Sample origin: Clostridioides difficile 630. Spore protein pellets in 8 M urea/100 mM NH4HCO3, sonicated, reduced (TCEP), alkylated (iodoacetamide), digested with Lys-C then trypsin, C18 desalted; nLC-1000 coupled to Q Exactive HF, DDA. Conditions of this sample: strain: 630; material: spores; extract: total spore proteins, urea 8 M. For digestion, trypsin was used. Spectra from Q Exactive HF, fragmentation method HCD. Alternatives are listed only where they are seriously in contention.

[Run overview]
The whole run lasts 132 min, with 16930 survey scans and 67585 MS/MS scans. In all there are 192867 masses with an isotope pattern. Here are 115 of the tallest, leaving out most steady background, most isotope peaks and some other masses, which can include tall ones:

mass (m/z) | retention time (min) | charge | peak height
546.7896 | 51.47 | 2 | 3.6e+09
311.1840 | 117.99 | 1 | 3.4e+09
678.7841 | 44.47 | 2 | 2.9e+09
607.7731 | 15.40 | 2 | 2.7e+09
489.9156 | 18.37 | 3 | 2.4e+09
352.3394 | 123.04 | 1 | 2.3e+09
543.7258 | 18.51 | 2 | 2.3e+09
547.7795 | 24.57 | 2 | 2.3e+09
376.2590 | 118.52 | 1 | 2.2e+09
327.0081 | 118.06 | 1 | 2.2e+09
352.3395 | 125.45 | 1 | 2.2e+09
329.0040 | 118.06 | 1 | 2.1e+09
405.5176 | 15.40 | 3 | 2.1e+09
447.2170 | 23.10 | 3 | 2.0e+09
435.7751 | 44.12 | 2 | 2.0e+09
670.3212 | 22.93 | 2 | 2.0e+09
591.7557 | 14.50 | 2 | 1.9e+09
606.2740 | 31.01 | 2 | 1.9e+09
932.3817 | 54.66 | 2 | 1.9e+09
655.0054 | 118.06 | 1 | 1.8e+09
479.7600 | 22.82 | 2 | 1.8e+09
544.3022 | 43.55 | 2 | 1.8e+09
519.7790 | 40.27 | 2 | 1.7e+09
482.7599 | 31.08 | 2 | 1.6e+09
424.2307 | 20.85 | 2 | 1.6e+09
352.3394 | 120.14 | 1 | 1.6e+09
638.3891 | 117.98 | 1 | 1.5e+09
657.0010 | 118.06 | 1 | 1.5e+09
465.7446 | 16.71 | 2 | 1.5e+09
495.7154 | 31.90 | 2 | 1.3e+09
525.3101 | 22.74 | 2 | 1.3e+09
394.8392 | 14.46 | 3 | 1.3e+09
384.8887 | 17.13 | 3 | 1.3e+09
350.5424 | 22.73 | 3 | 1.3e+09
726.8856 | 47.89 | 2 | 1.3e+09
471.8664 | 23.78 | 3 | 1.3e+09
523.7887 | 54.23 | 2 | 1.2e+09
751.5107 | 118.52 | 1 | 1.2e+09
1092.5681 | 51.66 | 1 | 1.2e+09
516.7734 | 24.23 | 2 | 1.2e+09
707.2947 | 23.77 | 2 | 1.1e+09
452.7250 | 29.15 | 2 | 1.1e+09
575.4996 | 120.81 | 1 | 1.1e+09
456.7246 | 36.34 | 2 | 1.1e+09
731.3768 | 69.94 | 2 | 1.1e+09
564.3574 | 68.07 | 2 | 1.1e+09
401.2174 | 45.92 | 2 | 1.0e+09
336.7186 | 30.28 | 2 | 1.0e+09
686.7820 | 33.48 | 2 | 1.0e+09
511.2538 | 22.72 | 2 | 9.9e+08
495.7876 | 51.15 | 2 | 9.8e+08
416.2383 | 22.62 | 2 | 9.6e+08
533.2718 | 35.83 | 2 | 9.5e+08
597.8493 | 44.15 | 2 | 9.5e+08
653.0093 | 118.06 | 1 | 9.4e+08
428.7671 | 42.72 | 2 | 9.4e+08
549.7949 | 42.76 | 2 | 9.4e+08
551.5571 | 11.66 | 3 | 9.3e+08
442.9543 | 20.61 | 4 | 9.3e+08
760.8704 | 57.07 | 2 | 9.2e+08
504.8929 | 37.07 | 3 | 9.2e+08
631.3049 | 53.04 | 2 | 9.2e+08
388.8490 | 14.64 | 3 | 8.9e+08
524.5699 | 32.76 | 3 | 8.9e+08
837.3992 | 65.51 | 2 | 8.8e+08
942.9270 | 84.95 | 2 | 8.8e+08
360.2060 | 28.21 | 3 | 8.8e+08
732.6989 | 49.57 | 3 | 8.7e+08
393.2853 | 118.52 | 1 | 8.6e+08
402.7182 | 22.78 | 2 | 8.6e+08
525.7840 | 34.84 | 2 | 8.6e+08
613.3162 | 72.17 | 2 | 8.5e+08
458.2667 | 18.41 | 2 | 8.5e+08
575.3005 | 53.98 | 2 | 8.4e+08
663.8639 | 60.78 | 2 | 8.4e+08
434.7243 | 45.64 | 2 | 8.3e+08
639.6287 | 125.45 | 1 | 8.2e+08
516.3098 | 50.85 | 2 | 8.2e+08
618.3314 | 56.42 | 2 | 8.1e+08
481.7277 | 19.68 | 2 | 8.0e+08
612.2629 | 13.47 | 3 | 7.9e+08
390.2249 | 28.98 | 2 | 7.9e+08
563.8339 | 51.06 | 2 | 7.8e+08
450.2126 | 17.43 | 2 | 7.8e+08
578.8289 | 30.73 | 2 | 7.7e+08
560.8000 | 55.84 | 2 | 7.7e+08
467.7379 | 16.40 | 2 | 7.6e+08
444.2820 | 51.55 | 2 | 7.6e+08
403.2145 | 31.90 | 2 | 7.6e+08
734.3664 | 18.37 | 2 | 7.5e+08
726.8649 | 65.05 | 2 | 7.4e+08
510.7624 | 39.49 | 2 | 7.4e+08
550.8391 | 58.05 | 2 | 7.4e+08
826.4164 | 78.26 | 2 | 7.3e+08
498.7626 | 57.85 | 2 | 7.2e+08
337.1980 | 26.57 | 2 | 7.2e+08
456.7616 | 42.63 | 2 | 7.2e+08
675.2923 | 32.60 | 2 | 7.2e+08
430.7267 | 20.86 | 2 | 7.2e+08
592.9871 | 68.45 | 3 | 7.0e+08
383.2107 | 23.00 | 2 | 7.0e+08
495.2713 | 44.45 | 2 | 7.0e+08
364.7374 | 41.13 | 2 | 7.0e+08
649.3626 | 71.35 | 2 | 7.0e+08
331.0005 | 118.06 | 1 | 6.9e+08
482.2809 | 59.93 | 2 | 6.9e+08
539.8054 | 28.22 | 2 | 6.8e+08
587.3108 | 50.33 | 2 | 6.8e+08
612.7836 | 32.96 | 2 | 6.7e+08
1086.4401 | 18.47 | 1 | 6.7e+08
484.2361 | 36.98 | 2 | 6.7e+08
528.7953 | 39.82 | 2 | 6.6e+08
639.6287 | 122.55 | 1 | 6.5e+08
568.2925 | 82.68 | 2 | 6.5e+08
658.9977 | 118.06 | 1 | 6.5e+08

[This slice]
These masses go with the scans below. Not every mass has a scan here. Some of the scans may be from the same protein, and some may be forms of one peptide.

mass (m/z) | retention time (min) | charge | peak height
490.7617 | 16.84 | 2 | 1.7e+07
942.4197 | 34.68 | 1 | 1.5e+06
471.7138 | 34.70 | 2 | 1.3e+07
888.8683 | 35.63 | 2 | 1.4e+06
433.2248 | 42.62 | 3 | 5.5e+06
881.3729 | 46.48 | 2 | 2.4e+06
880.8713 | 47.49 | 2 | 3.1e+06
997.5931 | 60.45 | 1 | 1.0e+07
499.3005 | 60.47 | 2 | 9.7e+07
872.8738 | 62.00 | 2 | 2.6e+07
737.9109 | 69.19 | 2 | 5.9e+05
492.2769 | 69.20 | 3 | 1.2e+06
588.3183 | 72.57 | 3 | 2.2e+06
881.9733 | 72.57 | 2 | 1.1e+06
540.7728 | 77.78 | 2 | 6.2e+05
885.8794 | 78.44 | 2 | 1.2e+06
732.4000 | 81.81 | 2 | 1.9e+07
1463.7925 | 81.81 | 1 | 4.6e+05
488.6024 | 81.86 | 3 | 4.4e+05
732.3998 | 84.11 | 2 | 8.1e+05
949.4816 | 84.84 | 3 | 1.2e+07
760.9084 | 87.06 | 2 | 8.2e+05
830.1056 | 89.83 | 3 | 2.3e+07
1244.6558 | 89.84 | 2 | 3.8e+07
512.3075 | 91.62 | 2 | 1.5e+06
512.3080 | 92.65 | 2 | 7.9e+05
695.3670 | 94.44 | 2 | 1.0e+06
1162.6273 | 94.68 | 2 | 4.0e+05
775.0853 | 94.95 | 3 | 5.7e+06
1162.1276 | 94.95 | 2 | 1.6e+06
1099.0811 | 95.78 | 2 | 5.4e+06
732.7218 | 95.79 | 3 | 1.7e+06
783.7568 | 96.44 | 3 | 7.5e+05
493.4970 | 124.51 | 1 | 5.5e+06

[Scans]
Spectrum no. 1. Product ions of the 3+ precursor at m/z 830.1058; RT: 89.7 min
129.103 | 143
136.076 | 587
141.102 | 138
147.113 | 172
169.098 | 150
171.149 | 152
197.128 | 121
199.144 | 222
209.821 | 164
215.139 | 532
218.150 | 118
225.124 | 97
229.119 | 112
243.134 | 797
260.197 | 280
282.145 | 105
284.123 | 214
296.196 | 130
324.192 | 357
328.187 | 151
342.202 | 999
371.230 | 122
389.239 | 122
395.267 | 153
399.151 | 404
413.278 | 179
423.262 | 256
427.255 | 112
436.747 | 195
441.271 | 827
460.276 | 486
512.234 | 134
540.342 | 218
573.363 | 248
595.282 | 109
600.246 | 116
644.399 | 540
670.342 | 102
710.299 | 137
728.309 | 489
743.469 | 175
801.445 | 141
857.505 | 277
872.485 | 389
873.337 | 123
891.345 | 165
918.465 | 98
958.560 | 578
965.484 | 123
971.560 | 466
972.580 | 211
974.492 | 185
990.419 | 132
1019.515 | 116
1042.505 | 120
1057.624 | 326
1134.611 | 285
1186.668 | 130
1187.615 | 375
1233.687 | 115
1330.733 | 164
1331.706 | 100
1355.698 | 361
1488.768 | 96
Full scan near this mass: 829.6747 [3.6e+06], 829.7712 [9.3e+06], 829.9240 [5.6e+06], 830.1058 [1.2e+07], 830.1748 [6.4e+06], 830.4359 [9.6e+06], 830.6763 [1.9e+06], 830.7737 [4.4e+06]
Best candidate: ELVVVPTTC[+57.0215]GTGSEVTNVAIAELK via the M+1 peak
P(correct): 99%
From: 4-hydroxybutyrate dehydrogenase (4-hydroxybutanoate:NAD+ oxidoreductase) (4hbD, Q185L3)
Assignments:
| m/z | ion |
|---|---|
| 129.103 | y1-18 |
| 147.113 | y1 |
| 171.149 | internal VV-28 |
| 197.128 | internal VP |
| 199.144 | internal VV |
| 215.139 | a2 |
| 225.124 | b2-18 |
| 229.119 | internal EV |
| 243.134 | b2 |
| 260.197 | y2 |
| 296.196 | internal VVP |
| 324.192 | b3-18 |
| 342.202 | b3 |
| 371.230 | y3-18 |
| 389.239 | y3 |
| 395.267 | internal VVVP |
| 413.278 | a4 |
| 423.262 | b4-18 |
| 427.255 | internal IAEL |
| 441.271 | b4 |
| 460.276 | y4 |
| 540.342 | b5 |
| 573.363 | y5 |
| 644.399 | y6 |
| 743.469 | y7 |
| 857.505 | y8 |
| 958.560 | y9 |
| 965.484 | y19-18(2+) |
| 974.492 | y19(2+) |
| 1057.624 | y10 |
| 1186.668 | y11 |
| 1330.733 | y13 |

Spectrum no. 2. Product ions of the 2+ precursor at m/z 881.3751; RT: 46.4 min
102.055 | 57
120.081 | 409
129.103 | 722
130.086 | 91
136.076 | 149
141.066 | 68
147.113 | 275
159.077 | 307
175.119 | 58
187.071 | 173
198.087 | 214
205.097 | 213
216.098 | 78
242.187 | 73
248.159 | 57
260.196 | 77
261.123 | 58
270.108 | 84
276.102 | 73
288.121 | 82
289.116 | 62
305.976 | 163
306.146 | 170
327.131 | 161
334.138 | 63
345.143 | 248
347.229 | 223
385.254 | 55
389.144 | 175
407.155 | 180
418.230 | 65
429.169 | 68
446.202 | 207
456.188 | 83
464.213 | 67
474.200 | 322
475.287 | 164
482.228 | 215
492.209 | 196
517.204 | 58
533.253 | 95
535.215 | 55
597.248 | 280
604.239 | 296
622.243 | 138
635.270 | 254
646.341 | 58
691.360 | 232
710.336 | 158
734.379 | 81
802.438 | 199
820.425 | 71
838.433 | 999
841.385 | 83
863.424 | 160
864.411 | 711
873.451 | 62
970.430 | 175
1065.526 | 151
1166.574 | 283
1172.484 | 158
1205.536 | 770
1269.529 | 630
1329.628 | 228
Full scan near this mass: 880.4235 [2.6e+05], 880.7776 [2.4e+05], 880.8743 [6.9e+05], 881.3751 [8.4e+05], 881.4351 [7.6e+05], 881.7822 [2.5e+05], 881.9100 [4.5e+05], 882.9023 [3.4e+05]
Best candidate: FGTGEPSDEMIDSM[+15.9949]TK via the M+1 peak
P(correct): 99%
From: 4-hydroxybutyrate dehydrogenase (4-hydroxybutanoate:NAD+ oxidoreductase) (4hbD, Q185L3)
Assignments:
| m/z | ion |
|---|---|
| 102.055 | immonium E |
| 120.081 | immonium F |
| 129.103 | y1-18 |
| 130.086 | y1-17 |
| 147.113 | y1 |
| 198.087 | internal GTG-18 |
| 205.097 | b2 |
| 216.098 | internal GTG |
| 248.159 | y2 |
| 270.108 | internal TGE-18 |
| 288.121 | internal TGE |
| 306.146 | b3 |
| 345.143 | internal GTGE |
| 418.230 | y4-64 |
| 464.213 | y4-18 |
| 474.200 | b5-18 |
| 482.228 | y4 |
| 492.209 | b5 |
| 533.253 | y5-64 |
| 597.248 | y5 |
| 635.270 | y11(2+) |
| 646.341 | y6-64 |
| 710.336 | y6 |
| 841.385 | y7 |
| 970.430 | y8 |
| 1172.484 | y10 |
| 1205.536 | y11-64 |
| 1269.529 | y11 |

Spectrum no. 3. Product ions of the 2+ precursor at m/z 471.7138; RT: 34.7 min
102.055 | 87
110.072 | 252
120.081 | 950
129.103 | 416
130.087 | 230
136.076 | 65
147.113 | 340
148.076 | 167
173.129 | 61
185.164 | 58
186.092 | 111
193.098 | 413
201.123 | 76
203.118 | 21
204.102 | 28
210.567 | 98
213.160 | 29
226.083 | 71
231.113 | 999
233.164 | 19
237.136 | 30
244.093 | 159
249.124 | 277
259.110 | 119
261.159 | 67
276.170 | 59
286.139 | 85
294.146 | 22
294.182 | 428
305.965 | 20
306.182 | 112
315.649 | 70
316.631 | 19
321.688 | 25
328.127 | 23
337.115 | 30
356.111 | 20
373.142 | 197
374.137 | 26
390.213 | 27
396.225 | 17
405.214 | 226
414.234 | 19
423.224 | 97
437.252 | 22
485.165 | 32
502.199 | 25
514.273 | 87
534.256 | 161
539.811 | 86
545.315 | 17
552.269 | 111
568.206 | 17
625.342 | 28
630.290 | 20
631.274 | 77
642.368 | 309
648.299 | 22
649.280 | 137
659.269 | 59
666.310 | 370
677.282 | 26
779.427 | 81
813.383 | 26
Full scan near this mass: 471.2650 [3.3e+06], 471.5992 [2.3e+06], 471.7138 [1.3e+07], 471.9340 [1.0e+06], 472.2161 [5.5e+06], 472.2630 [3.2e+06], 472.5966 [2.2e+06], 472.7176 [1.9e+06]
Best candidate: EFNEEFK
P(correct): 98%
From: 4-hydroxybutyrate dehydrogenase (4-hydroxybutanoate:NAD+ oxidoreductase) (4hbD, Q185L3)
Assignments:
| m/z | ion |
|---|---|
| 102.055 | a1 |
| 120.081 | immonium F |
| 129.103 | y1-18 |
| 130.087 | y1-17 |
| 147.113 | y1 |
| 226.083 | internal NE-18 |
| 244.093 | internal NE |
| 249.124 | a2 |
| 259.110 | b2-18 |
| 276.170 | y2-18 |
| 294.182 | y2 |
| 374.137 | b3-17 |
| 405.214 | y3-18 |
| 423.224 | y3 |
| 502.199 | b4-18 |
| 534.256 | y4-18 |
| 552.269 | y4 |
| 648.299 | y5-18 |
| 649.280 | y5-17 |
| 666.310 | y5 |
| 813.383 | y6 |

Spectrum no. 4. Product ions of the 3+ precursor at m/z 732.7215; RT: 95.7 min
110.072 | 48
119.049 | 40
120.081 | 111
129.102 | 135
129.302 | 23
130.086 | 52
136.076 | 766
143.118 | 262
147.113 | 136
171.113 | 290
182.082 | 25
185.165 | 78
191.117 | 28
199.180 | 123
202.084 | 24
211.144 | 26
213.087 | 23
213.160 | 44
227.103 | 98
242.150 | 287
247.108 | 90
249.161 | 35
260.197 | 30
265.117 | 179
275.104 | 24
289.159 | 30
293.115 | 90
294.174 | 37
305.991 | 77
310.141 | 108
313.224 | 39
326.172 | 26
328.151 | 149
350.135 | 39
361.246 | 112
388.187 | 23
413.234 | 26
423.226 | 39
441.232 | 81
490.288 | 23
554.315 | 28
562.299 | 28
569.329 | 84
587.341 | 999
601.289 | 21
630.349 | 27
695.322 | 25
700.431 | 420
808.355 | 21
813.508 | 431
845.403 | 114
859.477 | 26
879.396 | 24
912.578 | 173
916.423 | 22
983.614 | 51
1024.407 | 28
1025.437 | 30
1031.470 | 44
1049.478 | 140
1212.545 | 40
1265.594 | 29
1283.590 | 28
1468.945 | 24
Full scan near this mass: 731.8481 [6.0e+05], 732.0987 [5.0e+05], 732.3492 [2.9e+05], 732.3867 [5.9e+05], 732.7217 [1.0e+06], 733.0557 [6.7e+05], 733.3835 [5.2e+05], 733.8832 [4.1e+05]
Best candidate: GLAVEETYADYAVLIPETIK via the M+1 peak
P(correct): 99%
From: 4-hydroxybutyrate dehydrogenase (4-hydroxybutanoate:NAD+ oxidoreductase) (4hbD, Q185L3)
Assignments:
| m/z | ion |
|---|---|
| 129.102 | y1-18 |
| 130.086 | y1-17 |
| 136.076 | immonium Y |
| 143.118 | a2 |
| 147.113 | y1 |
| 171.113 | b2 |
| 185.165 | internal VL-28 |
| 211.144 | internal IP |
| 213.160 | internal VL |
| 227.103 | internal PE |
| 242.150 | b3 |
| 247.108 | internal TY-18 |
| 260.197 | y2 |
| 265.117 | internal TY |
| 294.174 | y5(2+) |
| 310.141 | internal PET-18 |
| 328.151 | internal PET |
| 350.135 | internal YAD |
| 361.246 | y3 |
| 441.232 | internal IPET |
| 490.288 | y4 |
| 569.329 | y5-18 |
| 587.341 | y5 |
| 700.431 | y6 |
| 813.508 | y7 |
| 845.403 | b8-18 |
| 912.578 | y8 |
| 983.614 | y9 |
| 1031.470 | b10-18 |
| 1049.478 | b10 |
| 1212.545 | b11 |
| 1283.590 | b12 |

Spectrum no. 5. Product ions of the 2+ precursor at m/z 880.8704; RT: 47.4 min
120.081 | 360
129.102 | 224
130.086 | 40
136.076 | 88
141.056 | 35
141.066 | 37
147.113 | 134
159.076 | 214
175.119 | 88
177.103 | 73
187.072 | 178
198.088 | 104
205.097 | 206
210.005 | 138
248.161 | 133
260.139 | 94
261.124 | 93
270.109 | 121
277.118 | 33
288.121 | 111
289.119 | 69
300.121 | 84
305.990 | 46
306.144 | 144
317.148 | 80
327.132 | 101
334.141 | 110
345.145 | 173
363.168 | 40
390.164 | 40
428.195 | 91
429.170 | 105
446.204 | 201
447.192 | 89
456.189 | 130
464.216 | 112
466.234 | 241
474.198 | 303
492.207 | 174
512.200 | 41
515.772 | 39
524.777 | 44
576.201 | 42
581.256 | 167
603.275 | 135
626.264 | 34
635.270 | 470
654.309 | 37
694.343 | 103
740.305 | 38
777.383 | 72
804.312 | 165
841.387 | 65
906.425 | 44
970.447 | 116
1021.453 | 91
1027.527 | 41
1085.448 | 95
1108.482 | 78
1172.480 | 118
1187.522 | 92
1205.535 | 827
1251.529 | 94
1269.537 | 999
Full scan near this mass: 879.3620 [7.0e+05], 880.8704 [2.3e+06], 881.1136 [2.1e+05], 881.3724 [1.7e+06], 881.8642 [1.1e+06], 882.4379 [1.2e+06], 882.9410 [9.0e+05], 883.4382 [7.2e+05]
Best candidate: FGTGEPSDEM[+15.9949]IDSMTK
P(correct): 99%
From: 4-hydroxybutyrate dehydrogenase (4-hydroxybutanoate:NAD+ oxidoreductase) (4hbD, Q185L3)
Assignments:
| m/z | ion |
|---|---|
| 120.081 | immonium F |
| 129.102 | y1-18 |
| 130.086 | y1-17 |
| 141.066 | internal GT-18 |
| 147.113 | y1 |
| 159.076 | internal GT |
| 177.103 | a2 |
| 187.072 | internal GE |
| 205.097 | b2 |
| 248.161 | y2 |
| 270.109 | internal TGE-18 |
| 288.121 | internal TGE |
| 300.121 | internal PSD |
| 306.144 | b3 |
| 363.168 | b4 |
| 447.192 | internal IDSM |
| 464.216 | a5 |
| 466.234 | y4 |
| 474.198 | b5-18 |
| 492.207 | b5 |
| 576.201 | internal PSDEM[+15.9949] |
| 581.256 | y5 |
| 603.275 | y11-64(2+) |
| 626.264 | y11-18(2+) |
| 635.270 | y11(2+) |
| 694.343 | y6 |
| 777.383 | y7-64 |
| 841.387 | y7 |
| 906.425 | y8-64 |
| 1021.453 | y9-64 |
| 1085.448 | y9 |
| 1108.482 | y10-64 |
| 1172.480 | y10 |
| 1205.535 | y11-64 |
| 1251.529 | y11-18 |
| 1269.537 | y11 |

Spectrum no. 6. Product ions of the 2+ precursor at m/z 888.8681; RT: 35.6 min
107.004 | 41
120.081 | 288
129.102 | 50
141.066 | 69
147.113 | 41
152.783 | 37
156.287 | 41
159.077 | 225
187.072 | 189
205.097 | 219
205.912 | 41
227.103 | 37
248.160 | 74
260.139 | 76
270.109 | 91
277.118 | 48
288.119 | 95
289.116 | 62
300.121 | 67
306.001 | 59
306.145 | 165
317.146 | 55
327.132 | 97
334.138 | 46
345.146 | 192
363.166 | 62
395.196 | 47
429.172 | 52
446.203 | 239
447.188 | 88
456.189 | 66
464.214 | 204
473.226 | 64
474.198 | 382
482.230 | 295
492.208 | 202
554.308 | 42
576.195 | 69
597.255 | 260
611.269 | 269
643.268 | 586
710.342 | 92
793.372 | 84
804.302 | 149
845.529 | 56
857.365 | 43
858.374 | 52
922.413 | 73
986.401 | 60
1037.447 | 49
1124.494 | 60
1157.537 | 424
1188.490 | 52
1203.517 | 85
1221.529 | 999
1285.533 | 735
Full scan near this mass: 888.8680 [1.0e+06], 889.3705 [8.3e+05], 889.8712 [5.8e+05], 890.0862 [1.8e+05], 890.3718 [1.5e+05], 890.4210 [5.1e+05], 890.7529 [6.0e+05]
Relative to scan 5, this peptide measures about 16.00 Da heavier. Recurring here: scan 5's b2, b3, b4, b5, y1 and y2. Shifted by that mass: that scan's y4 to 482.230, y5 to 597.255, y6 to 710.342, y7 to 857.365, y10 to 1188.490.
Best candidate: FGTGEPSDEM[+15.9949]IDSM[+15.9949]TK
P(correct): 99%
From: 4-hydroxybutyrate dehydrogenase (4-hydroxybutanoate:NAD+ oxidoreductase) (4hbD, Q185L3)
Assignments:
| m/z | ion |
|---|---|
| 120.081 | immonium F |
| 129.102 | y1-18 |
| 141.066 | internal GT-18 |
| 147.113 | y1 |
| 159.077 | internal GT |
| 187.072 | internal GE |
| 205.097 | b2 |
| 227.103 | internal EP |
| 248.160 | y2 |
| 270.109 | internal TGE-18 |
| 288.119 | internal TGE |
| 300.121 | internal PSD |
| 306.145 | b3 |
| 363.166 | b4 |
| 395.196 | y3 |
| 464.214 | y4-18 |
| 474.198 | b5-18 |
| 482.230 | y4 |
| 492.208 | b5 |
| 576.195 | internal PSDEM[+15.9949] |
| 597.255 | y5 |
| 611.269 | y11-64(2+) |
| 643.268 | y11(2+) |
| 710.342 | y6 |
| 793.372 | y7-64 |
| 857.365 | y7 |
| 922.413 | y8-64 |
| 1037.447 | y9-64 |
| 1188.490 | y10 |
| 1221.529 | y11-64 |
| 1285.533 | y11 |

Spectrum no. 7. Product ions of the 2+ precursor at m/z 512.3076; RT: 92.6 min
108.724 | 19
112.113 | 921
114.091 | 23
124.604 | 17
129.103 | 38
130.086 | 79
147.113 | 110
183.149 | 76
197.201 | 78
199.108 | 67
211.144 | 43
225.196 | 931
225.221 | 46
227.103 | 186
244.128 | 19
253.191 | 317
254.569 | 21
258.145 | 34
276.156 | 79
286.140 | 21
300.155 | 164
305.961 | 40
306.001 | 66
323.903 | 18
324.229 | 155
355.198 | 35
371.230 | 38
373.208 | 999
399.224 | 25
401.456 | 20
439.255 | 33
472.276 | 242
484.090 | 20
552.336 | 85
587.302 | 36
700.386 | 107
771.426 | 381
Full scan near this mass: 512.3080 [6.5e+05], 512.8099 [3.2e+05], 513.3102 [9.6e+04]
Best candidate: [+26.0157]-ILALDVPEK
P(correct): 90%
From: 4-hydroxybutyrate dehydrogenase (4-hydroxybutanoate:NAD+ oxidoreductase) (4hbD, Q185L3)
Assignments:
| m/z | ion |
|---|---|
| 112.113 | a1 |
| 129.103 | y1-18 |
| 130.086 | y1-17 |
| 147.113 | y1 |
| 199.108 | internal PE-28 |
| 225.196 | a2 |
| 227.103 | internal PE |
| 253.191 | b2 |
| 258.145 | y2-18 |
| 276.156 | y2 |
| 300.155 | internal ALD |
| 324.229 | b3 |
| 355.198 | y3-18 |
| 373.208 | y3 |
| 399.224 | internal ALDV |
| 472.276 | y4 |
| 552.336 | b5 |
| 587.302 | y5 |
| 700.386 | y6 |
| 771.426 | y7 |

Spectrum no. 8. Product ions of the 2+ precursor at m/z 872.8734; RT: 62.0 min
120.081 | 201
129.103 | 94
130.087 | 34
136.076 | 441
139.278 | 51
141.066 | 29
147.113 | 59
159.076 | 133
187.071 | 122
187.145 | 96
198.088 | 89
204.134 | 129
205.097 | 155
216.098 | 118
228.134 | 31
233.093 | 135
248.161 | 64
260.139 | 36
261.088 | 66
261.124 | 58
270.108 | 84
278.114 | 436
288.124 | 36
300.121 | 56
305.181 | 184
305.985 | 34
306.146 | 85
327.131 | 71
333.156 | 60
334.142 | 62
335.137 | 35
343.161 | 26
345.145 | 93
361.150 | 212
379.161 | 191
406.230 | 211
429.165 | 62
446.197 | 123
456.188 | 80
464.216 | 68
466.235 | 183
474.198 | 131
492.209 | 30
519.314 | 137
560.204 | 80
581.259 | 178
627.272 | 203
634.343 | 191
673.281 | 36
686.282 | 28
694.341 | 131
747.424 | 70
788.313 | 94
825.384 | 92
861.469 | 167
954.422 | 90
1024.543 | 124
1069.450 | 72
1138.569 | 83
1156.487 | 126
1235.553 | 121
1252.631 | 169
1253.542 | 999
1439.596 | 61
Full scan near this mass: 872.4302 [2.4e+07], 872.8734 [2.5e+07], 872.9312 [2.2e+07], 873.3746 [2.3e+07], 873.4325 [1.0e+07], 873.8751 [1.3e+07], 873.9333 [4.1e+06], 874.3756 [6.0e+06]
Against scan 5, this peptide measures about 15.99 Da lighter. The peaks in common include that scan's b2, b3, b5, y1, y2, y4, y5 and y6. Shifted by that mass, divided by the ion's charge: that scan's y7 to 825.384, y9 to 1069.450, y10 to 1156.487, y11 to 1253.542, y11(2+) to 627.272.
Best candidate: FGTGEPSDEMIDSMTK
P(correct): 99%
From: 4-hydroxybutyrate dehydrogenase (4-hydroxybutanoate:NAD+ oxidoreductase) (4hbD, Q185L3)
Assignments:
| m/z | ion |
|---|---|
| 120.081 | immonium F |
| 129.103 | y1-18 |
| 130.087 | y1-17 |
| 147.113 | y1 |
| 198.088 | internal GTG-18 |
| 205.097 | b2 |
| 216.098 | internal GTG |
| 248.161 | y2 |
| 300.121 | internal PSD |
| 306.146 | b3 |
| 429.165 | internal EPSD |
| 464.216 | a5 |
| 466.235 | y4 |
| 474.198 | b5-18 |
| 492.209 | b5 |
| 560.204 | internal PSDEM |
| 581.259 | y5 |
| 627.272 | y11(2+) |
| 673.281 | internal PSDEMI |
| 694.341 | y6 |
| 825.384 | y7 |
| 954.422 | y8 |
| 1069.450 | y9 |
| 1156.487 | y10 |
| 1253.542 | y11 |
| 1439.596 | y13 |
Likely also present: YNTLNNYNIDLTTGK (2+, m/z 872.43): y2 204.134, b2 278.114, y3 305.181, b3 379.161, y4 406.230, y5 519.314, y6 634.343, y7 747.424, y8 861.469, y10 1138.569

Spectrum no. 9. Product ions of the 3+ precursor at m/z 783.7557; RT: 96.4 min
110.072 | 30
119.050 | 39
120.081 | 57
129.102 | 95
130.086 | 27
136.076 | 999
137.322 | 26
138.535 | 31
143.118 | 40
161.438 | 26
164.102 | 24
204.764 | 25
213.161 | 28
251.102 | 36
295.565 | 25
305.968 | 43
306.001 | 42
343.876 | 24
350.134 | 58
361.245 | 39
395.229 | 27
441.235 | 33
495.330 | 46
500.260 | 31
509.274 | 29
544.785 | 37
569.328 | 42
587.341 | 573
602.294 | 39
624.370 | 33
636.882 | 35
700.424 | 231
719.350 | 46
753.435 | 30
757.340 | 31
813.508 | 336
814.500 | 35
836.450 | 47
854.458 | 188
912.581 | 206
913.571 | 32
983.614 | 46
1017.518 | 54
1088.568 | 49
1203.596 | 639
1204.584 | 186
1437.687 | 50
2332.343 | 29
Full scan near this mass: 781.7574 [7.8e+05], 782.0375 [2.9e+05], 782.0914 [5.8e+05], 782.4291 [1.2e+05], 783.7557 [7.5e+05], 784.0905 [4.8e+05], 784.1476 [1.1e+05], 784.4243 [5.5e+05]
Best candidate: unassigned

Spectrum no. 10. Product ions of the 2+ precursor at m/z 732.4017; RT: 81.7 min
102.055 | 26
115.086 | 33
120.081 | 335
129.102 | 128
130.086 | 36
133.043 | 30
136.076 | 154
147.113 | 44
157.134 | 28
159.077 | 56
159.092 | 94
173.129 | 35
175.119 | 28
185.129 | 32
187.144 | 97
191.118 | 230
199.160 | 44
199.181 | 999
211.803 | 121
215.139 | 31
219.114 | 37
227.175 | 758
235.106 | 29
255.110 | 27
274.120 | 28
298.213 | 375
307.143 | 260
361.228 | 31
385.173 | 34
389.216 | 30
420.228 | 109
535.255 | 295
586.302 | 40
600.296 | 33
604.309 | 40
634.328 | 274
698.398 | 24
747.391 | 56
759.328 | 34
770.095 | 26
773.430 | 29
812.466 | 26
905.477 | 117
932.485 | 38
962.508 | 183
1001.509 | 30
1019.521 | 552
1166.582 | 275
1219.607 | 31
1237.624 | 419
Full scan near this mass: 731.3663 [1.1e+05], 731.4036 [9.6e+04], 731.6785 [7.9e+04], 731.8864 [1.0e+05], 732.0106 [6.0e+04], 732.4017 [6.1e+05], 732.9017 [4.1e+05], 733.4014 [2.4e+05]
Best candidate: IIAFGGGTIVDIC[+57.0215]K
P(correct): 99%
From: 4-hydroxybutyrate dehydrogenase (4-hydroxybutanoate:NAD+ oxidoreductase) (4hbD, Q185L3)
Assignments:
| m/z | ion |
|---|---|
| 120.081 | immonium F |
| 129.102 | y1-18 |
| 130.086 | y1-17 |
| 133.043 | immonium C(cam) |
| 147.113 | y1 |
| 157.134 | internal IA-28 |
| 159.077 | internal GT |
| 185.129 | internal IA |
| 187.144 | internal TI-28 |
| 191.118 | internal AF-28 |
| 199.181 | a2 |
| 215.139 | internal TI |
| 219.114 | internal AF |
| 227.175 | b2 |
| 274.120 | internal IC[+57.0215] |
| 298.213 | b3 |
| 307.143 | y2 |
| 389.216 | internal IAFG |
| 420.228 | y3 |
| 535.255 | y4 |
| 634.328 | y5 |
| 812.466 | b9-18 |
| 905.477 | y8 |
| 1001.509 | y10-18 |
| 1019.521 | y10 |
| 1166.582 | y11 |
| 1219.607 | y12-18 |
| 1237.624 | y12 |

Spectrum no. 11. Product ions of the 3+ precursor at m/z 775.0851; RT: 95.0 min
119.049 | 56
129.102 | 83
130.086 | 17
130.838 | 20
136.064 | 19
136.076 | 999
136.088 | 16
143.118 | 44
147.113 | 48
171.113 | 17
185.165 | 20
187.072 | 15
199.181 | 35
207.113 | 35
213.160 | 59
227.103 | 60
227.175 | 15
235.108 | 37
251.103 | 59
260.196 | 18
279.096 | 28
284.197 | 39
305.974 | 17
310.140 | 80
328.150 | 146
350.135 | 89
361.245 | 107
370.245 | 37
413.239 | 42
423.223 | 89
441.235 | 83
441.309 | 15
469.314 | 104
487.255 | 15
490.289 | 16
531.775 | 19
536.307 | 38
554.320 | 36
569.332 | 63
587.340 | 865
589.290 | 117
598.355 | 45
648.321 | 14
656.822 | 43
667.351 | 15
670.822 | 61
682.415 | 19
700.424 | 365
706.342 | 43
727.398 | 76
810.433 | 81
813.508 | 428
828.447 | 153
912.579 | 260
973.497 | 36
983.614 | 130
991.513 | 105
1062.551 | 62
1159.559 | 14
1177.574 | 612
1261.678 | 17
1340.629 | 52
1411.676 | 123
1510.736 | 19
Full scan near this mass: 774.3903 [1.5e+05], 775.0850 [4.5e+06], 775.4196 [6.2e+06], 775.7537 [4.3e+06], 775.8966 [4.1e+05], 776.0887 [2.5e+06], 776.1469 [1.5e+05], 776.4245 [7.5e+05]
Best candidate: KGLAVEETYADYAVLIPETIK
P(correct): 99%
From: 4-hydroxybutyrate dehydrogenase (4-hydroxybutanoate:NAD+ oxidoreductase) (4hbD, Q185L3)
Assignments:
| m/z | ion |
|---|---|
| 129.102 | y1-18 |
| 130.086 | y1-17 |
| 136.076 | immonium Y |
| 143.118 | internal GL-28 |
| 147.113 | y1 |
| 171.113 | internal GL |
| 185.165 | internal VL-28 |
| 187.072 | internal AD |
| 199.181 | internal LI-28 |
| 207.113 | internal YA-28 |
| 213.160 | internal VL |
| 227.103 | internal PE |
| 227.175 | internal LI |
| 235.108 | internal YA |
| 251.103 | internal DY-28 |
| 260.196 | y2 |
| 279.096 | internal DY |
| 284.197 | internal LAV |
| 310.140 | internal PET-18 |
| 328.150 | internal PET |
| 350.135 | internal YAD |
| 361.245 | y3 |
| 370.245 | b4 |
| 413.239 | internal LAVE |
| 441.235 | internal IPET |
| 469.314 | b5 |
| 487.255 | b9-18(2+) |
| 490.289 | y4 |
| 531.775 | b10(2+) |
| 569.332 | y5-18 |
| 587.340 | y5 |
| 589.290 | b11(2+) |
| 598.355 | b6 |
| 670.822 | b12(2+) |
| 682.415 | y6-18 |
| 700.424 | y6 |
| 706.342 | b13(2+) |
| 727.398 | b7 |
| 810.433 | b8-18 |
| 813.508 | y7 |
| 828.447 | b8 |
| 912.579 | y8 |
| 973.497 | b9-18 |
| 983.614 | y9 |
| 991.513 | b9 |
| 1062.551 | b10 |
| 1159.559 | b11-18 |
| 1177.574 | b11 |
| 1340.629 | b12 |
| 1411.676 | b13 |
| 1510.736 | b14 |

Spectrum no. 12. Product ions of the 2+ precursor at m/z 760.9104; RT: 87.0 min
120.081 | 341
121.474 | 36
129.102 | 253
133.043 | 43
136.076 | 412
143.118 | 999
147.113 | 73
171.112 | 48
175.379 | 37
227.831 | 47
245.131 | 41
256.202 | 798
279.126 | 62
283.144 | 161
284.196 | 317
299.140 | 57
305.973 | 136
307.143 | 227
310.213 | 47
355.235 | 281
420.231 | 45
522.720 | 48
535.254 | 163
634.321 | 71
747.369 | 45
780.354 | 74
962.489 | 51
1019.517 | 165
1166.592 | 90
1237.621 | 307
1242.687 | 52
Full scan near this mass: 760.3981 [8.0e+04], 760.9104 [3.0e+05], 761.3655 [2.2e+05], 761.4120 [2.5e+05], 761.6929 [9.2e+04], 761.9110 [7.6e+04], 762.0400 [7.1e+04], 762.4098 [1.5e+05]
Relative to scan 10, this peptide measures about 57.02 Da heavier. Recurring here: that scan's y1, y2, y3, y4, y5, y10, y11 and y12. Moved by the same mass: that scan's b2 to 284.196, b3 to 355.235, y8 to 962.489 (y9 here).
Best candidate: [+57.0215]-IIAFGGGTIVDIC[+57.0215]K
P(correct): 85%
From: 4-hydroxybutyrate dehydrogenase (4-hydroxybutanoate:NAD+ oxidoreductase) (4hbD, Q185L3)
Assignments:
| m/z | ion |
|---|---|
| 120.081 | immonium F |
| 129.102 | y1-18 |
| 133.043 | immonium C(cam) |
| 143.118 | a1 |
| 147.113 | y1 |
| 171.112 | b1 |
| 256.202 | a2 |
| 284.196 | b2 |
| 307.143 | y2 |
| 355.235 | b3 |
| 420.231 | y3 |
| 535.254 | y4 |
| 634.321 | y5 |
| 962.489 | y9 |
| 1019.517 | y10 |
| 1166.592 | y11 |
| 1237.621 | y12 |

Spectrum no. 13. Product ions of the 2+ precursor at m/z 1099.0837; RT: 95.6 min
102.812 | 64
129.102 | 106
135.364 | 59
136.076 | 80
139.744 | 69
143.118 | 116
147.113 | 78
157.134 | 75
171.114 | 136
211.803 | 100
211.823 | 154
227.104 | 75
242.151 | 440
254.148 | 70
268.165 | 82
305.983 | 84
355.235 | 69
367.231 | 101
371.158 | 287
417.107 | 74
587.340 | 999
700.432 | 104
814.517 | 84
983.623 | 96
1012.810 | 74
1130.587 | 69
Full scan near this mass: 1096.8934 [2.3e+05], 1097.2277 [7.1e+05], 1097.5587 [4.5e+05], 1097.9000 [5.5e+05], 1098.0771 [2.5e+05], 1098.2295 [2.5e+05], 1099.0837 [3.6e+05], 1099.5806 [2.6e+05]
Best candidate: GLAVEETYADYAVLIPETIK via the M+2 peak
P(correct): 90%
From: 4-hydroxybutyrate dehydrogenase (4-hydroxybutanoate:NAD+ oxidoreductase) (4hbD, Q185L3)
Assignments:
| m/z | ion |
|---|---|
| 129.102 | y1-18 |
| 136.076 | immonium Y |
| 143.118 | a2 |
| 147.113 | y1 |
| 171.114 | b2 |
| 227.104 | internal PE |
| 242.151 | b3 |
| 587.340 | y5 |
| 700.432 | y6 |
| 983.623 | y9 |

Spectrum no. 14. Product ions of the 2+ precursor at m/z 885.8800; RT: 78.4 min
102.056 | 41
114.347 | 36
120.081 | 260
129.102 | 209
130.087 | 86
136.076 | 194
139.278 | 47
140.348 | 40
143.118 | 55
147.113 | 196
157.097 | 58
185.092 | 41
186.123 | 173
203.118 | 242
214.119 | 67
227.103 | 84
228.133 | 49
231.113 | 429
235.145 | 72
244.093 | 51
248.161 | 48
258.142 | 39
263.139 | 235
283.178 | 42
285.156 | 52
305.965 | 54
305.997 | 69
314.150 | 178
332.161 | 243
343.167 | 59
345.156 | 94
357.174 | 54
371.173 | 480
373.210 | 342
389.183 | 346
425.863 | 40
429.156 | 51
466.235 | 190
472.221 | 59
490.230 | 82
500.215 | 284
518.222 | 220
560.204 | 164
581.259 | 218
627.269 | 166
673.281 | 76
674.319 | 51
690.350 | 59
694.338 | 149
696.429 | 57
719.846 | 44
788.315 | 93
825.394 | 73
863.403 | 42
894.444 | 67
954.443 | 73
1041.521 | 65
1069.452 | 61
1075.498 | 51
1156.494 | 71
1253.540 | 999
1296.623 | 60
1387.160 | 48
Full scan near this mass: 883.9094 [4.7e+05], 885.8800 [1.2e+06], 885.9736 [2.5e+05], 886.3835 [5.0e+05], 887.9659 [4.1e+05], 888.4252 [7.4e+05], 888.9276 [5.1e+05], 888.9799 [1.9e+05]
Compared with scan 8, this peptide measures about 26.01 Da heavier. Shared peaks include scan 8's y5, y6, y7, y8, y9, y10, y11 and y11(2+). Shifted by that mass: scan 8's b2 to 231.113, b3 to 332.161, b5 to 518.222.
Best candidate: [+26.0157]-FGTGEPSDEMIDSMTK
P(correct): 85%
From: 4-hydroxybutyrate dehydrogenase (4-hydroxybutanoate:NAD+ oxidoreductase) (4hbD, Q185L3)
Assignments:
| m/z | ion |
|---|---|
| 102.056 | immonium E |
| 120.081 | immonium F |
| 129.102 | y1-18 |
| 130.087 | y1-17 |
| 147.113 | y1 |
| 157.097 | internal PS-28 |
| 185.092 | internal PS |
| 203.118 | a2 |
| 227.103 | internal EP |
| 231.113 | b2 |
| 248.161 | y2 |
| 314.150 | b3-18 |
| 332.161 | b3 |
| 371.173 | b4-18 |
| 389.183 | b4 |
| 466.235 | y4 |
| 490.230 | a5 |
| 500.215 | b5-18 |
| 518.222 | b5 |
| 560.204 | internal PSDEM |
| 581.259 | y5 |
| 627.269 | y11(2+) |
| 673.281 | internal PSDEMI |
| 694.338 | y6 |
| 825.394 | y7 |
| 954.443 | y8 |
| 1069.452 | y9 |
| 1156.494 | y10 |
| 1253.540 | y11 |

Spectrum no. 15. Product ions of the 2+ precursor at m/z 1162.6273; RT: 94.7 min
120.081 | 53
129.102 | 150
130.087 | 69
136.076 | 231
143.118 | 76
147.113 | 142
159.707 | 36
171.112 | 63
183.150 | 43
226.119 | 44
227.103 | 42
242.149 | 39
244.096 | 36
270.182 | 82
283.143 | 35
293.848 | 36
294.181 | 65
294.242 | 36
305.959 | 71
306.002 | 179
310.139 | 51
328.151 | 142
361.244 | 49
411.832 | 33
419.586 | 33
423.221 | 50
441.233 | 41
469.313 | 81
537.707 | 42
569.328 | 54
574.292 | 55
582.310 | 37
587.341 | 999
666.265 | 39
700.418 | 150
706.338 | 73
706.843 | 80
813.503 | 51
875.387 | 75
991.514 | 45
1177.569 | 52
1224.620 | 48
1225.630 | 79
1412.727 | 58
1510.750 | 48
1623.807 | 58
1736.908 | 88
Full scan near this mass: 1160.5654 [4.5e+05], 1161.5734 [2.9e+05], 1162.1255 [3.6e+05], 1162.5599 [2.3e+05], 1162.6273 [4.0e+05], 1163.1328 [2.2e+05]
Best candidate: KGLAVEETYADYAVLIPETIK via the M+1 peak
P(correct): 90%
From: 4-hydroxybutyrate dehydrogenase (4-hydroxybutanoate:NAD+ oxidoreductase) (4hbD, Q185L3)
Assignments:
| m/z | ion |
|---|---|
| 129.102 | y1-18 |
| 130.087 | y1-17 |
| 136.076 | immonium Y |
| 143.118 | internal GL-28 |
| 147.113 | y1 |
| 171.112 | internal GL |
| 227.103 | internal PE |
| 242.149 | internal GLA |
| 310.139 | internal PET-18 |
| 328.151 | internal PET |
| 361.244 | y3 |
| 441.233 | internal IPET |
| 469.313 | b5 |
| 569.328 | y5-18 |
| 587.341 | y5 |
| 700.418 | y6 |
| 706.338 | b13(2+) |
| 706.843 | b13(2+) 13C |
| 813.503 | y7 |
| 991.514 | b9 |
| 1177.569 | b11 |
| 1510.750 | b14 |
| 1623.807 | b15 |
| 1736.908 | b16 |

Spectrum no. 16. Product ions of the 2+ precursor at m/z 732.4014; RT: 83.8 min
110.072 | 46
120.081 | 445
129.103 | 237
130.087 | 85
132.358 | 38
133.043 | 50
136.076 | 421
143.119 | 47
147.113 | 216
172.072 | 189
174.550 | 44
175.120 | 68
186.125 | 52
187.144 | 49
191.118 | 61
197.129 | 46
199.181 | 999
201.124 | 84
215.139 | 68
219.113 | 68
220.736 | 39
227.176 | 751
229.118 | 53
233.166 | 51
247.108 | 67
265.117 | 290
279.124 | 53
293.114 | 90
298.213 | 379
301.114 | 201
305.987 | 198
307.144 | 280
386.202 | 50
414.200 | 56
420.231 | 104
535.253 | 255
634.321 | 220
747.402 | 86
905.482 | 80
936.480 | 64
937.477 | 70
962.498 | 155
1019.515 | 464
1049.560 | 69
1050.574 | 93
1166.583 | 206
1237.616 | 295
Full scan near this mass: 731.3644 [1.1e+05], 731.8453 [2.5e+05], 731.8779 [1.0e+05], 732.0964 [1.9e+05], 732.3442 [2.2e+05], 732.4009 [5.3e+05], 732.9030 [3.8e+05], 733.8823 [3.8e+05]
The same precursor as scan 10, but 2 min later. Shared peaks include scan 10's y2, y3, y4, y5, y8, y10, y11 and y12.
Best candidate: IIAFGGGTIVDIC[+57.0215]K
P(correct): 99%
From: 4-hydroxybutyrate dehydrogenase (4-hydroxybutanoate:NAD+ oxidoreductase) (4hbD, Q185L3)
Assignments:
| m/z | ion |
|---|---|
| 120.081 | immonium F |
| 129.103 | y1-18 |
| 130.087 | y1-17 |
| 133.043 | immonium C(cam) |
| 147.113 | y1 |
| 172.072 | internal GGG |
| 187.144 | internal TI-28 |
| 191.118 | internal AF-28 |
| 197.129 | internal TI-18 |
| 199.181 | a2 |
| 201.124 | internal DI-28 |
| 215.139 | internal TI |
| 219.113 | internal AF |
| 227.176 | b2 |
| 229.118 | internal DI |
| 298.213 | b3 |
| 307.144 | y2 |
| 420.231 | y3 |
| 535.253 | y4 |
| 634.321 | y5 |
| 747.402 | y6 |
| 905.482 | y8 |
| 962.498 | y9 |
| 1019.515 | y10 |
| 1166.583 | y11 |
| 1237.616 | y12 |

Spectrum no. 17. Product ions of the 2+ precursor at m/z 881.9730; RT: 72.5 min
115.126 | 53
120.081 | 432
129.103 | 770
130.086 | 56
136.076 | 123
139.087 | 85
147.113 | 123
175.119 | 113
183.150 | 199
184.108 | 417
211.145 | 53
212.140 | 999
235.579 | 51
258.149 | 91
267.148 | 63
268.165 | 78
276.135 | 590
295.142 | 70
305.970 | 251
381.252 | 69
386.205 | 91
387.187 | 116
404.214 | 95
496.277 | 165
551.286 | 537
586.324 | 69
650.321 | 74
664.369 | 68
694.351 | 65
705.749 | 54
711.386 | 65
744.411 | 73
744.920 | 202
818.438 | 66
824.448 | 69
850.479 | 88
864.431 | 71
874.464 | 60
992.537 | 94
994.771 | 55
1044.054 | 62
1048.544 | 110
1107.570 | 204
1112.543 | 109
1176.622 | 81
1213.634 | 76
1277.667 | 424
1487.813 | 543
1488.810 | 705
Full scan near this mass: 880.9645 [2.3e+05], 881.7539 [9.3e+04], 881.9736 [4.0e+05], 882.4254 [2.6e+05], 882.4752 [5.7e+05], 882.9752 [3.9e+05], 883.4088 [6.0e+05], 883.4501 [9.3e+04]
Best candidate: M[+15.9949]KPLGIDTNLIFQEK
P(correct): 99%
From: 4-hydroxybutyrate dehydrogenase (4-hydroxybutanoate:NAD+ oxidoreductase) (4hbD, Q185L3)
Assignments:
| m/z | ion |
|---|---|
| 120.081 | immonium F |
| 129.103 | y1-18 |
| 130.086 | y1-17 |
| 147.113 | y1 |
| 212.140 | b2-64 |
| 258.149 | y2-18 |
| 268.165 | internal PLG |
| 276.135 | b2 |
| 381.252 | internal PLGI |
| 386.205 | b7(2+) |
| 387.187 | y3-17 |
| 404.214 | y3 |
| 496.277 | internal PLGID |
| 551.286 | y4 |
| 664.369 | y5 |
| 744.411 | b13(2+) |
| 874.464 | y7-17 |
| 992.537 | y8 |
| 1107.570 | y9 |
| 1277.667 | y11 |
| 1487.813 | b13 |
| 1488.810 | b13 13C |

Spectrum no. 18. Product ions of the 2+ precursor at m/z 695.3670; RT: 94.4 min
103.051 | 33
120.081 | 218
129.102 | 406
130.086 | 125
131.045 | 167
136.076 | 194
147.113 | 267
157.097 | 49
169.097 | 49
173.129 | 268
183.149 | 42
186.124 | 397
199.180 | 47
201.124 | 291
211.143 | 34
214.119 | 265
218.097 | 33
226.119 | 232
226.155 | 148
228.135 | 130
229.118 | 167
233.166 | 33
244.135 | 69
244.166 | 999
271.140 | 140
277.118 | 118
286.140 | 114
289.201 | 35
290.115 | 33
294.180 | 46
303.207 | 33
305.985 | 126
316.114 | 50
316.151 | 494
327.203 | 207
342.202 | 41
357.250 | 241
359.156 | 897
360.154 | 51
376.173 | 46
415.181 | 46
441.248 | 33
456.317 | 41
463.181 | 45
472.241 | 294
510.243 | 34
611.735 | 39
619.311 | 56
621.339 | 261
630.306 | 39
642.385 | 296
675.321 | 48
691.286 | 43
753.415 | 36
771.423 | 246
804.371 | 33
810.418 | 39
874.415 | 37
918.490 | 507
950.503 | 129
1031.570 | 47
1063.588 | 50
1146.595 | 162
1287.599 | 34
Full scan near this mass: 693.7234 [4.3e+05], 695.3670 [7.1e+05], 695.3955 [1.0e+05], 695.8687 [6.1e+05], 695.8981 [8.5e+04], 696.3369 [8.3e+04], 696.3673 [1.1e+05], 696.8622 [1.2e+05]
Best candidate: [+43.0058]-SIDLFEGEVLPK
P(correct): 90%
From: 4-hydroxybutyrate dehydrogenase (4-hydroxybutanoate:NAD+ oxidoreductase) (4hbD, Q185L3)
Assignments:
| m/z | ion |
|---|---|
| 103.051 | a1 |
| 120.081 | immonium F |
| 129.102 | y1-18 |
| 130.086 | y1-17 |
| 131.045 | b1 |
| 147.113 | y1 |
| 183.149 | internal LP-28 |
| 201.124 | internal ID-28 |
| 211.143 | internal LP |
| 226.119 | b2-18 |
| 226.155 | y2-18 |
| 229.118 | internal ID |
| 244.166 | y2 |
| 277.118 | internal FE |
| 286.140 | internal GEV |
| 316.114 | internal EGE |
| 342.202 | internal IDL |
| 357.250 | y3 |
| 359.156 | b3 |
| 415.181 | internal EGEV |
| 456.317 | y4 |
| 463.181 | internal FEGE |
| 472.241 | b4 |
| 619.311 | b5 |
| 621.339 | y11-18(2+) |
| 642.385 | y6 |
| 753.415 | y7-18 |
| 771.423 | y7 |
| 918.490 | y8 |
| 1031.570 | y9 |
| 1146.595 | y10 |

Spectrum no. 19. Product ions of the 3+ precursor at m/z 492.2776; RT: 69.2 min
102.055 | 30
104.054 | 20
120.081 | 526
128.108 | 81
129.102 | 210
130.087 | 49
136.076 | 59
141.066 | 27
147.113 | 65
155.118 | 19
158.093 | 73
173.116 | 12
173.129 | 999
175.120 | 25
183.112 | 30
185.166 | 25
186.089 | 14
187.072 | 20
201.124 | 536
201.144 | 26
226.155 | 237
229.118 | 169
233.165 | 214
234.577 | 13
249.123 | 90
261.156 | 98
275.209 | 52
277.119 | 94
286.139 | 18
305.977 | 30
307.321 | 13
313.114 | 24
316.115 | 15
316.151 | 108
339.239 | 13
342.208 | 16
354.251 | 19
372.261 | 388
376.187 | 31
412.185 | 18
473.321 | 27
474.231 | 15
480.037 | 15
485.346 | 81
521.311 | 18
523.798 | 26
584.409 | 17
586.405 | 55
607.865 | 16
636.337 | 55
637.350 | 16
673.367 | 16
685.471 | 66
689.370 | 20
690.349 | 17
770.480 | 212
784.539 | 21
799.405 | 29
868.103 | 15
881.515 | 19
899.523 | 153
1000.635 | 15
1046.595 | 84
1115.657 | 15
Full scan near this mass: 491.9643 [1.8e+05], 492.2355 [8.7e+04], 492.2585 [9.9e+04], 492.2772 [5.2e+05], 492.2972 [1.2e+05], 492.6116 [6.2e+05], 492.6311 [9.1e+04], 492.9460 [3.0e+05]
Best candidate: SIDLFEGEVLPKK
P(correct): 99%
From: 4-hydroxybutyrate dehydrogenase (4-hydroxybutanoate:NAD+ oxidoreductase) (4hbD, Q185L3)
Assignments:
| m/z | ion |
|---|---|
| 102.055 | immonium E |
| 120.081 | immonium F |
| 129.102 | y1-18 |
| 130.087 | y1-17 |
| 147.113 | y1 |
| 173.129 | a2 |
| 183.112 | b2-18 |
| 187.072 | internal EG |
| 201.124 | b2 |
| 226.155 | internal PK |
| 229.118 | internal ID |
| 249.123 | internal FE-28 |
| 275.209 | y2 |
| 277.119 | internal FE |
| 286.139 | internal GEV |
| 316.115 | internal EGE |
| 316.151 | b3 |
| 339.239 | internal LPK |
| 354.251 | y3-18 |
| 372.261 | y3 |
| 376.187 | internal DLF |
| 485.346 | y4 |
| 523.798 | y9(2+) |
| 584.409 | y5 |
| 770.480 | y7 |
| 881.515 | y8-18 |
| 899.523 | y8 |
| 1046.595 | y9 |
Likely also present: FIVDGGTVVLAVRK (3+, m/z 491.97): y4 473.321, y5 586.405, y6 685.471, b7 690.349, y7 784.539

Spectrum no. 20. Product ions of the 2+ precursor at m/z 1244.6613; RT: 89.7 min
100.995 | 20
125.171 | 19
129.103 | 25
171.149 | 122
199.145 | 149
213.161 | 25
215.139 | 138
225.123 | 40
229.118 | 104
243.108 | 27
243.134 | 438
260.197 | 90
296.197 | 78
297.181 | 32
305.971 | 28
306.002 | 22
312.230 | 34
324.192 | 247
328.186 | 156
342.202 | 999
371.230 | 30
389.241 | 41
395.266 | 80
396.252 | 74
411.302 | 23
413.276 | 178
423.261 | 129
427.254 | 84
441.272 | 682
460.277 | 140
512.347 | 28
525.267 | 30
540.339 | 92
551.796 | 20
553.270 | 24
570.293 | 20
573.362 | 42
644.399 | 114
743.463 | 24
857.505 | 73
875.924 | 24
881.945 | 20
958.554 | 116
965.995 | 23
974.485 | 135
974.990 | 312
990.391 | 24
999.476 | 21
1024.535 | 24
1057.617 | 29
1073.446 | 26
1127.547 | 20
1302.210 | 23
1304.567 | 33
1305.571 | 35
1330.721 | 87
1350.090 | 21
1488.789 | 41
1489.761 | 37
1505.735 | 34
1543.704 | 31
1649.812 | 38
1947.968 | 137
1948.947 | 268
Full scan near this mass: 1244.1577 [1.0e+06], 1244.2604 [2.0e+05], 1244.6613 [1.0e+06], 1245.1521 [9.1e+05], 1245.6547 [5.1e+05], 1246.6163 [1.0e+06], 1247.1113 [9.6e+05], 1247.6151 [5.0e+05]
Best candidate: ELVVVPTTC[+57.0215]GTGSEVTNVAIAELK via the M+1 peak
P(correct): 99%
From: 4-hydroxybutyrate dehydrogenase (4-hydroxybutanoate:NAD+ oxidoreductase) (4hbD, Q185L3)
Assignments:
| m/z | ion |
|---|---|
| 129.103 | y1-18 |
| 171.149 | internal VV-28 |
| 199.145 | internal VV |
| 213.161 | internal LV |
| 215.139 | a2 |
| 225.123 | b2-18 |
| 229.118 | internal EV |
| 243.134 | b2 |
| 260.197 | y2 |
| 296.197 | internal VVP |
| 312.230 | internal LVV |
| 324.192 | b3-18 |
| 342.202 | b3 |
| 371.230 | y3-18 |
| 389.241 | y3 |
| 395.266 | internal VVVP |
| 413.276 | a4 |
| 423.261 | b4-18 |
| 427.254 | internal IAEL |
| 441.272 | b4 |
| 460.277 | y4 |
| 512.347 | a5 |
| 540.339 | b5 |
| 573.362 | y5 |
| 644.399 | y6 |
| 743.463 | y7 |
| 857.505 | y8 |
| 958.554 | y9 |
| 974.485 | y19(2+) |
| 974.990 | y19(2+) 13C |
| 1057.617 | y10 |
| 1330.721 | y13 |
| 1488.789 | y15 |
| 1947.968 | y19 |

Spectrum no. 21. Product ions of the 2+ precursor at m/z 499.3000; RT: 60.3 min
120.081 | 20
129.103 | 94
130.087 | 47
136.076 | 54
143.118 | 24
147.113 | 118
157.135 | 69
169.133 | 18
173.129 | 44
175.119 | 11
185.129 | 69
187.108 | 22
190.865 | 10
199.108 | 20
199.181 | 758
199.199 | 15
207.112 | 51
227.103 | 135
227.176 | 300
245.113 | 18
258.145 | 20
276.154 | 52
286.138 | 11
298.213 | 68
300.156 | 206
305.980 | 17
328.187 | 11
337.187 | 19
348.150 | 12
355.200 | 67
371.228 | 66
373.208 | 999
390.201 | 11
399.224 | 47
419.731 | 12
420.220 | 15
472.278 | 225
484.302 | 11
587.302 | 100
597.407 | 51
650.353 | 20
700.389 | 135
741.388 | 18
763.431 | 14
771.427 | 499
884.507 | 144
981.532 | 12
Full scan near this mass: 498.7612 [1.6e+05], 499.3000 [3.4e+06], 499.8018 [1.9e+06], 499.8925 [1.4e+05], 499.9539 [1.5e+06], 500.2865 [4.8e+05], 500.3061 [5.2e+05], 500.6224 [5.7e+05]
Against scan 7, the neutral mass is about 26.02 Da lighter. Shared peaks include that scan's y1, y2, y3, y4, y5, y6 and y7. Shifted by that mass: scan 7's b2 to 227.176, b3 to 298.213.
Best candidate: ILALDVPEK
P(correct): 99%
From: 4-hydroxybutyrate dehydrogenase (4-hydroxybutanoate:NAD+ oxidoreductase) (4hbD, Q185L3)
Assignments:
| m/z | ion |
|---|---|
| 129.103 | y1-18 |
| 130.087 | y1-17 |
| 147.113 | y1 |
| 157.135 | internal LA-28 |
| 185.129 | internal LA |
| 199.108 | internal PE-28 |
| 199.181 | a2 |
| 227.103 | internal PE |
| 227.176 | b2 |
| 258.145 | y2-18 |
| 276.154 | y2 |
| 298.213 | b3 |
| 300.156 | internal ALD |
| 328.187 | internal LDV |
| 355.200 | y3-18 |
| 373.208 | y3 |
| 399.224 | internal ALDV |
| 472.278 | y4 |
| 587.302 | y5 |
| 700.389 | y6 |
| 771.427 | y7 |
| 884.507 | y8 |

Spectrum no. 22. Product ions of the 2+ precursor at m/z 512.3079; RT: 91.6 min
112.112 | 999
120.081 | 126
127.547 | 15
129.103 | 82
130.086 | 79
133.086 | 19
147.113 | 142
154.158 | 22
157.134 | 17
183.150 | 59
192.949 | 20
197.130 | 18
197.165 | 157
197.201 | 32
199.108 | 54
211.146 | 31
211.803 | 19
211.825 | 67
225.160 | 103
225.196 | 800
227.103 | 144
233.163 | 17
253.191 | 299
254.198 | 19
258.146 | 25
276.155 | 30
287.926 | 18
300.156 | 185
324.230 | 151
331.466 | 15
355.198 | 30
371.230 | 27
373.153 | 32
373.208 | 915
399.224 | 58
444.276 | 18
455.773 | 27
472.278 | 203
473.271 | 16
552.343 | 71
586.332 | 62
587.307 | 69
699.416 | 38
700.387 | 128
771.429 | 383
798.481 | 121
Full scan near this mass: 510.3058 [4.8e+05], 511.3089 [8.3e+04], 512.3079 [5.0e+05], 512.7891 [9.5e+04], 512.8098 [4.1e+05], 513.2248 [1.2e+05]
The same precursor as scan 7. The peaks in common include scan 7's b5, y1, y2, y3, y4, y5, y6 and y7.
Best candidate: [+26.0157]-ILALDVPEK
P(correct): 85%
From: 4-hydroxybutyrate dehydrogenase (4-hydroxybutanoate:NAD+ oxidoreductase) (4hbD, Q185L3)
Assignments:
| m/z | ion |
|---|---|
| 112.112 | a1 |
| 129.103 | y1-18 |
| 130.086 | y1-17 |
| 147.113 | y1 |
| 197.130 | internal VP |
| 199.108 | internal PE-28 |
| 225.196 | a2 |
| 227.103 | internal PE |
| 253.191 | b2 |
| 258.146 | y2-18 |
| 276.155 | y2 |
| 300.156 | internal ALD |
| 324.230 | b3 |
| 355.198 | y3-18 |
| 373.208 | y3 |
| 399.224 | internal ALDV |
| 472.278 | y4 |
| 552.343 | b5 |
| 587.307 | y5 |
| 700.387 | y6 |
| 771.429 | y7 |

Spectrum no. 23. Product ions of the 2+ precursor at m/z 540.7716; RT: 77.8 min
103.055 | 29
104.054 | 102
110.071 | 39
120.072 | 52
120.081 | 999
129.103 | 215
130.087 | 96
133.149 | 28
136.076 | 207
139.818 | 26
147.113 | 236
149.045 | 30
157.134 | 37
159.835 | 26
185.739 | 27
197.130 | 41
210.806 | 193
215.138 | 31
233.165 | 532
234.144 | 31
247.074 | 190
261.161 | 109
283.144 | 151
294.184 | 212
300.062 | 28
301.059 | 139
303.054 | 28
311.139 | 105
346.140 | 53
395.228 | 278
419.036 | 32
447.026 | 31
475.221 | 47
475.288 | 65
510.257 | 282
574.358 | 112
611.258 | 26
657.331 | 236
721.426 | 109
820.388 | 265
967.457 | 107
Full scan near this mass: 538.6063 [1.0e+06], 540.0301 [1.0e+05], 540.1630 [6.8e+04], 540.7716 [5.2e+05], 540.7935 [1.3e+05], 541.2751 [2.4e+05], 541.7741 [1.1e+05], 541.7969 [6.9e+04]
Best candidate: IFYFDTFK
P(correct): 99%
From: 4-hydroxybutyrate dehydrogenase (4-hydroxybutanoate:NAD+ oxidoreductase) (4hbD, Q185L3)
Assignments:
| m/z | ion |
|---|---|
| 120.081 | immonium F |
| 129.103 | y1-18 |
| 130.087 | y1-17 |
| 136.076 | immonium Y |
| 147.113 | y1 |
| 233.165 | a2 |
| 261.161 | b2 |
| 283.144 | internal FY-28 |
| 294.184 | y2 |
| 311.139 | internal FY |
| 395.228 | y3 |
| 510.257 | y4 |
| 657.331 | y5 |
| 820.388 | y6 |
| 967.457 | y7 |

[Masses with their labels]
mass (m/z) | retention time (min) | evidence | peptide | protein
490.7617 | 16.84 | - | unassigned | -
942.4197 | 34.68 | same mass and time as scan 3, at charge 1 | EFNEEFK | 4hbD
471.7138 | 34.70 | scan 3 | EFNEEFK | 4hbD
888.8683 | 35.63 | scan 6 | FGTGEPSDEM[+15.9949]IDSM[+15.9949]TK | 4hbD
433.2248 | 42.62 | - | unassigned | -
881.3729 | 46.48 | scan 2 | FGTGEPSDEMIDSM[+15.9949]TK via the M+1 peak | 4hbD
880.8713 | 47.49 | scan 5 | FGTGEPSDEM[+15.9949]IDSMTK | 4hbD
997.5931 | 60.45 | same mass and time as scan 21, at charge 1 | ILALDVPEK | 4hbD
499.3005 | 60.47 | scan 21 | ILALDVPEK | 4hbD
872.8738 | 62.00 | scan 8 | FGTGEPSDEMIDSMTK | 4hbD
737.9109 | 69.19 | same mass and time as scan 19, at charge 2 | SIDLFEGEVLPKK | 4hbD
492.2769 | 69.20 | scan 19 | SIDLFEGEVLPKK | 4hbD
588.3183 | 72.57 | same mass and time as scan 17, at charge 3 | M[+15.9949]KPLGIDTNLIFQEK | 4hbD
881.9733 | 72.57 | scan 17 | M[+15.9949]KPLGIDTNLIFQEK | 4hbD
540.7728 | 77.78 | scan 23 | IFYFDTFK | 4hbD
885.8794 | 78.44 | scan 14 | [+26.0157]-FGTGEPSDEMIDSMTK | 4hbD
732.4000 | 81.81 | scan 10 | IIAFGGGTIVDIC[+57.0215]K | 4hbD
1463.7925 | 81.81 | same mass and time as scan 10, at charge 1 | IIAFGGGTIVDIC[+57.0215]K | 4hbD
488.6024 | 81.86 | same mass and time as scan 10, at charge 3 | IIAFGGGTIVDIC[+57.0215]K | 4hbD
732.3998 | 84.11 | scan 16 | IIAFGGGTIVDIC[+57.0215]K | 4hbD
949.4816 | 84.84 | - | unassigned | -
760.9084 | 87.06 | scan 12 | [+57.0215]-IIAFGGGTIVDIC[+57.0215]K | 4hbD
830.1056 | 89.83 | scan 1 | ELVVVPTTC[+57.0215]GTGSEVTNVAIAELK via the M+1 peak | 4hbD
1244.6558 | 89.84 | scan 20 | ELVVVPTTC[+57.0215]GTGSEVTNVAIAELK via the M+1 peak | 4hbD
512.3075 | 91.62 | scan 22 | [+26.0157]-ILALDVPEK | 4hbD
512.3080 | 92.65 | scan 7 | [+26.0157]-ILALDVPEK | 4hbD
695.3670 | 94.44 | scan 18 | [+43.0058]-SIDLFEGEVLPK | 4hbD
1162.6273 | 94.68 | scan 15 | KGLAVEETYADYAVLIPETIK via the M+1 peak | 4hbD
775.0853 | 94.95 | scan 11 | KGLAVEETYADYAVLIPETIK | 4hbD
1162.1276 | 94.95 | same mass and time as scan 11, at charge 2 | KGLAVEETYADYAVLIPETIK | 4hbD
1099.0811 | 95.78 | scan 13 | GLAVEETYADYAVLIPETIK via the M+2 peak | 4hbD
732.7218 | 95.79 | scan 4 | GLAVEETYADYAVLIPETIK via the M+1 peak | 4hbD
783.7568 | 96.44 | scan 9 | unassigned | -
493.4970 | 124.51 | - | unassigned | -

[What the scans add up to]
- Scans 1, 2, 3, 4, 5, 6, 7, 8, 10, 11, 12, 13, 14, 15, 16, 17, 18, 19, 20, 21, 22 and 23: 11 peptides of 4-hydroxybutyrate dehydrogenase (4-hydroxybutanoate:NAD+ oxidoreductase) (4hbD, Q185L3). These scans cover residues 10-24, 42-72, 82-117, 120-143 and 149-169 of its 372 residues.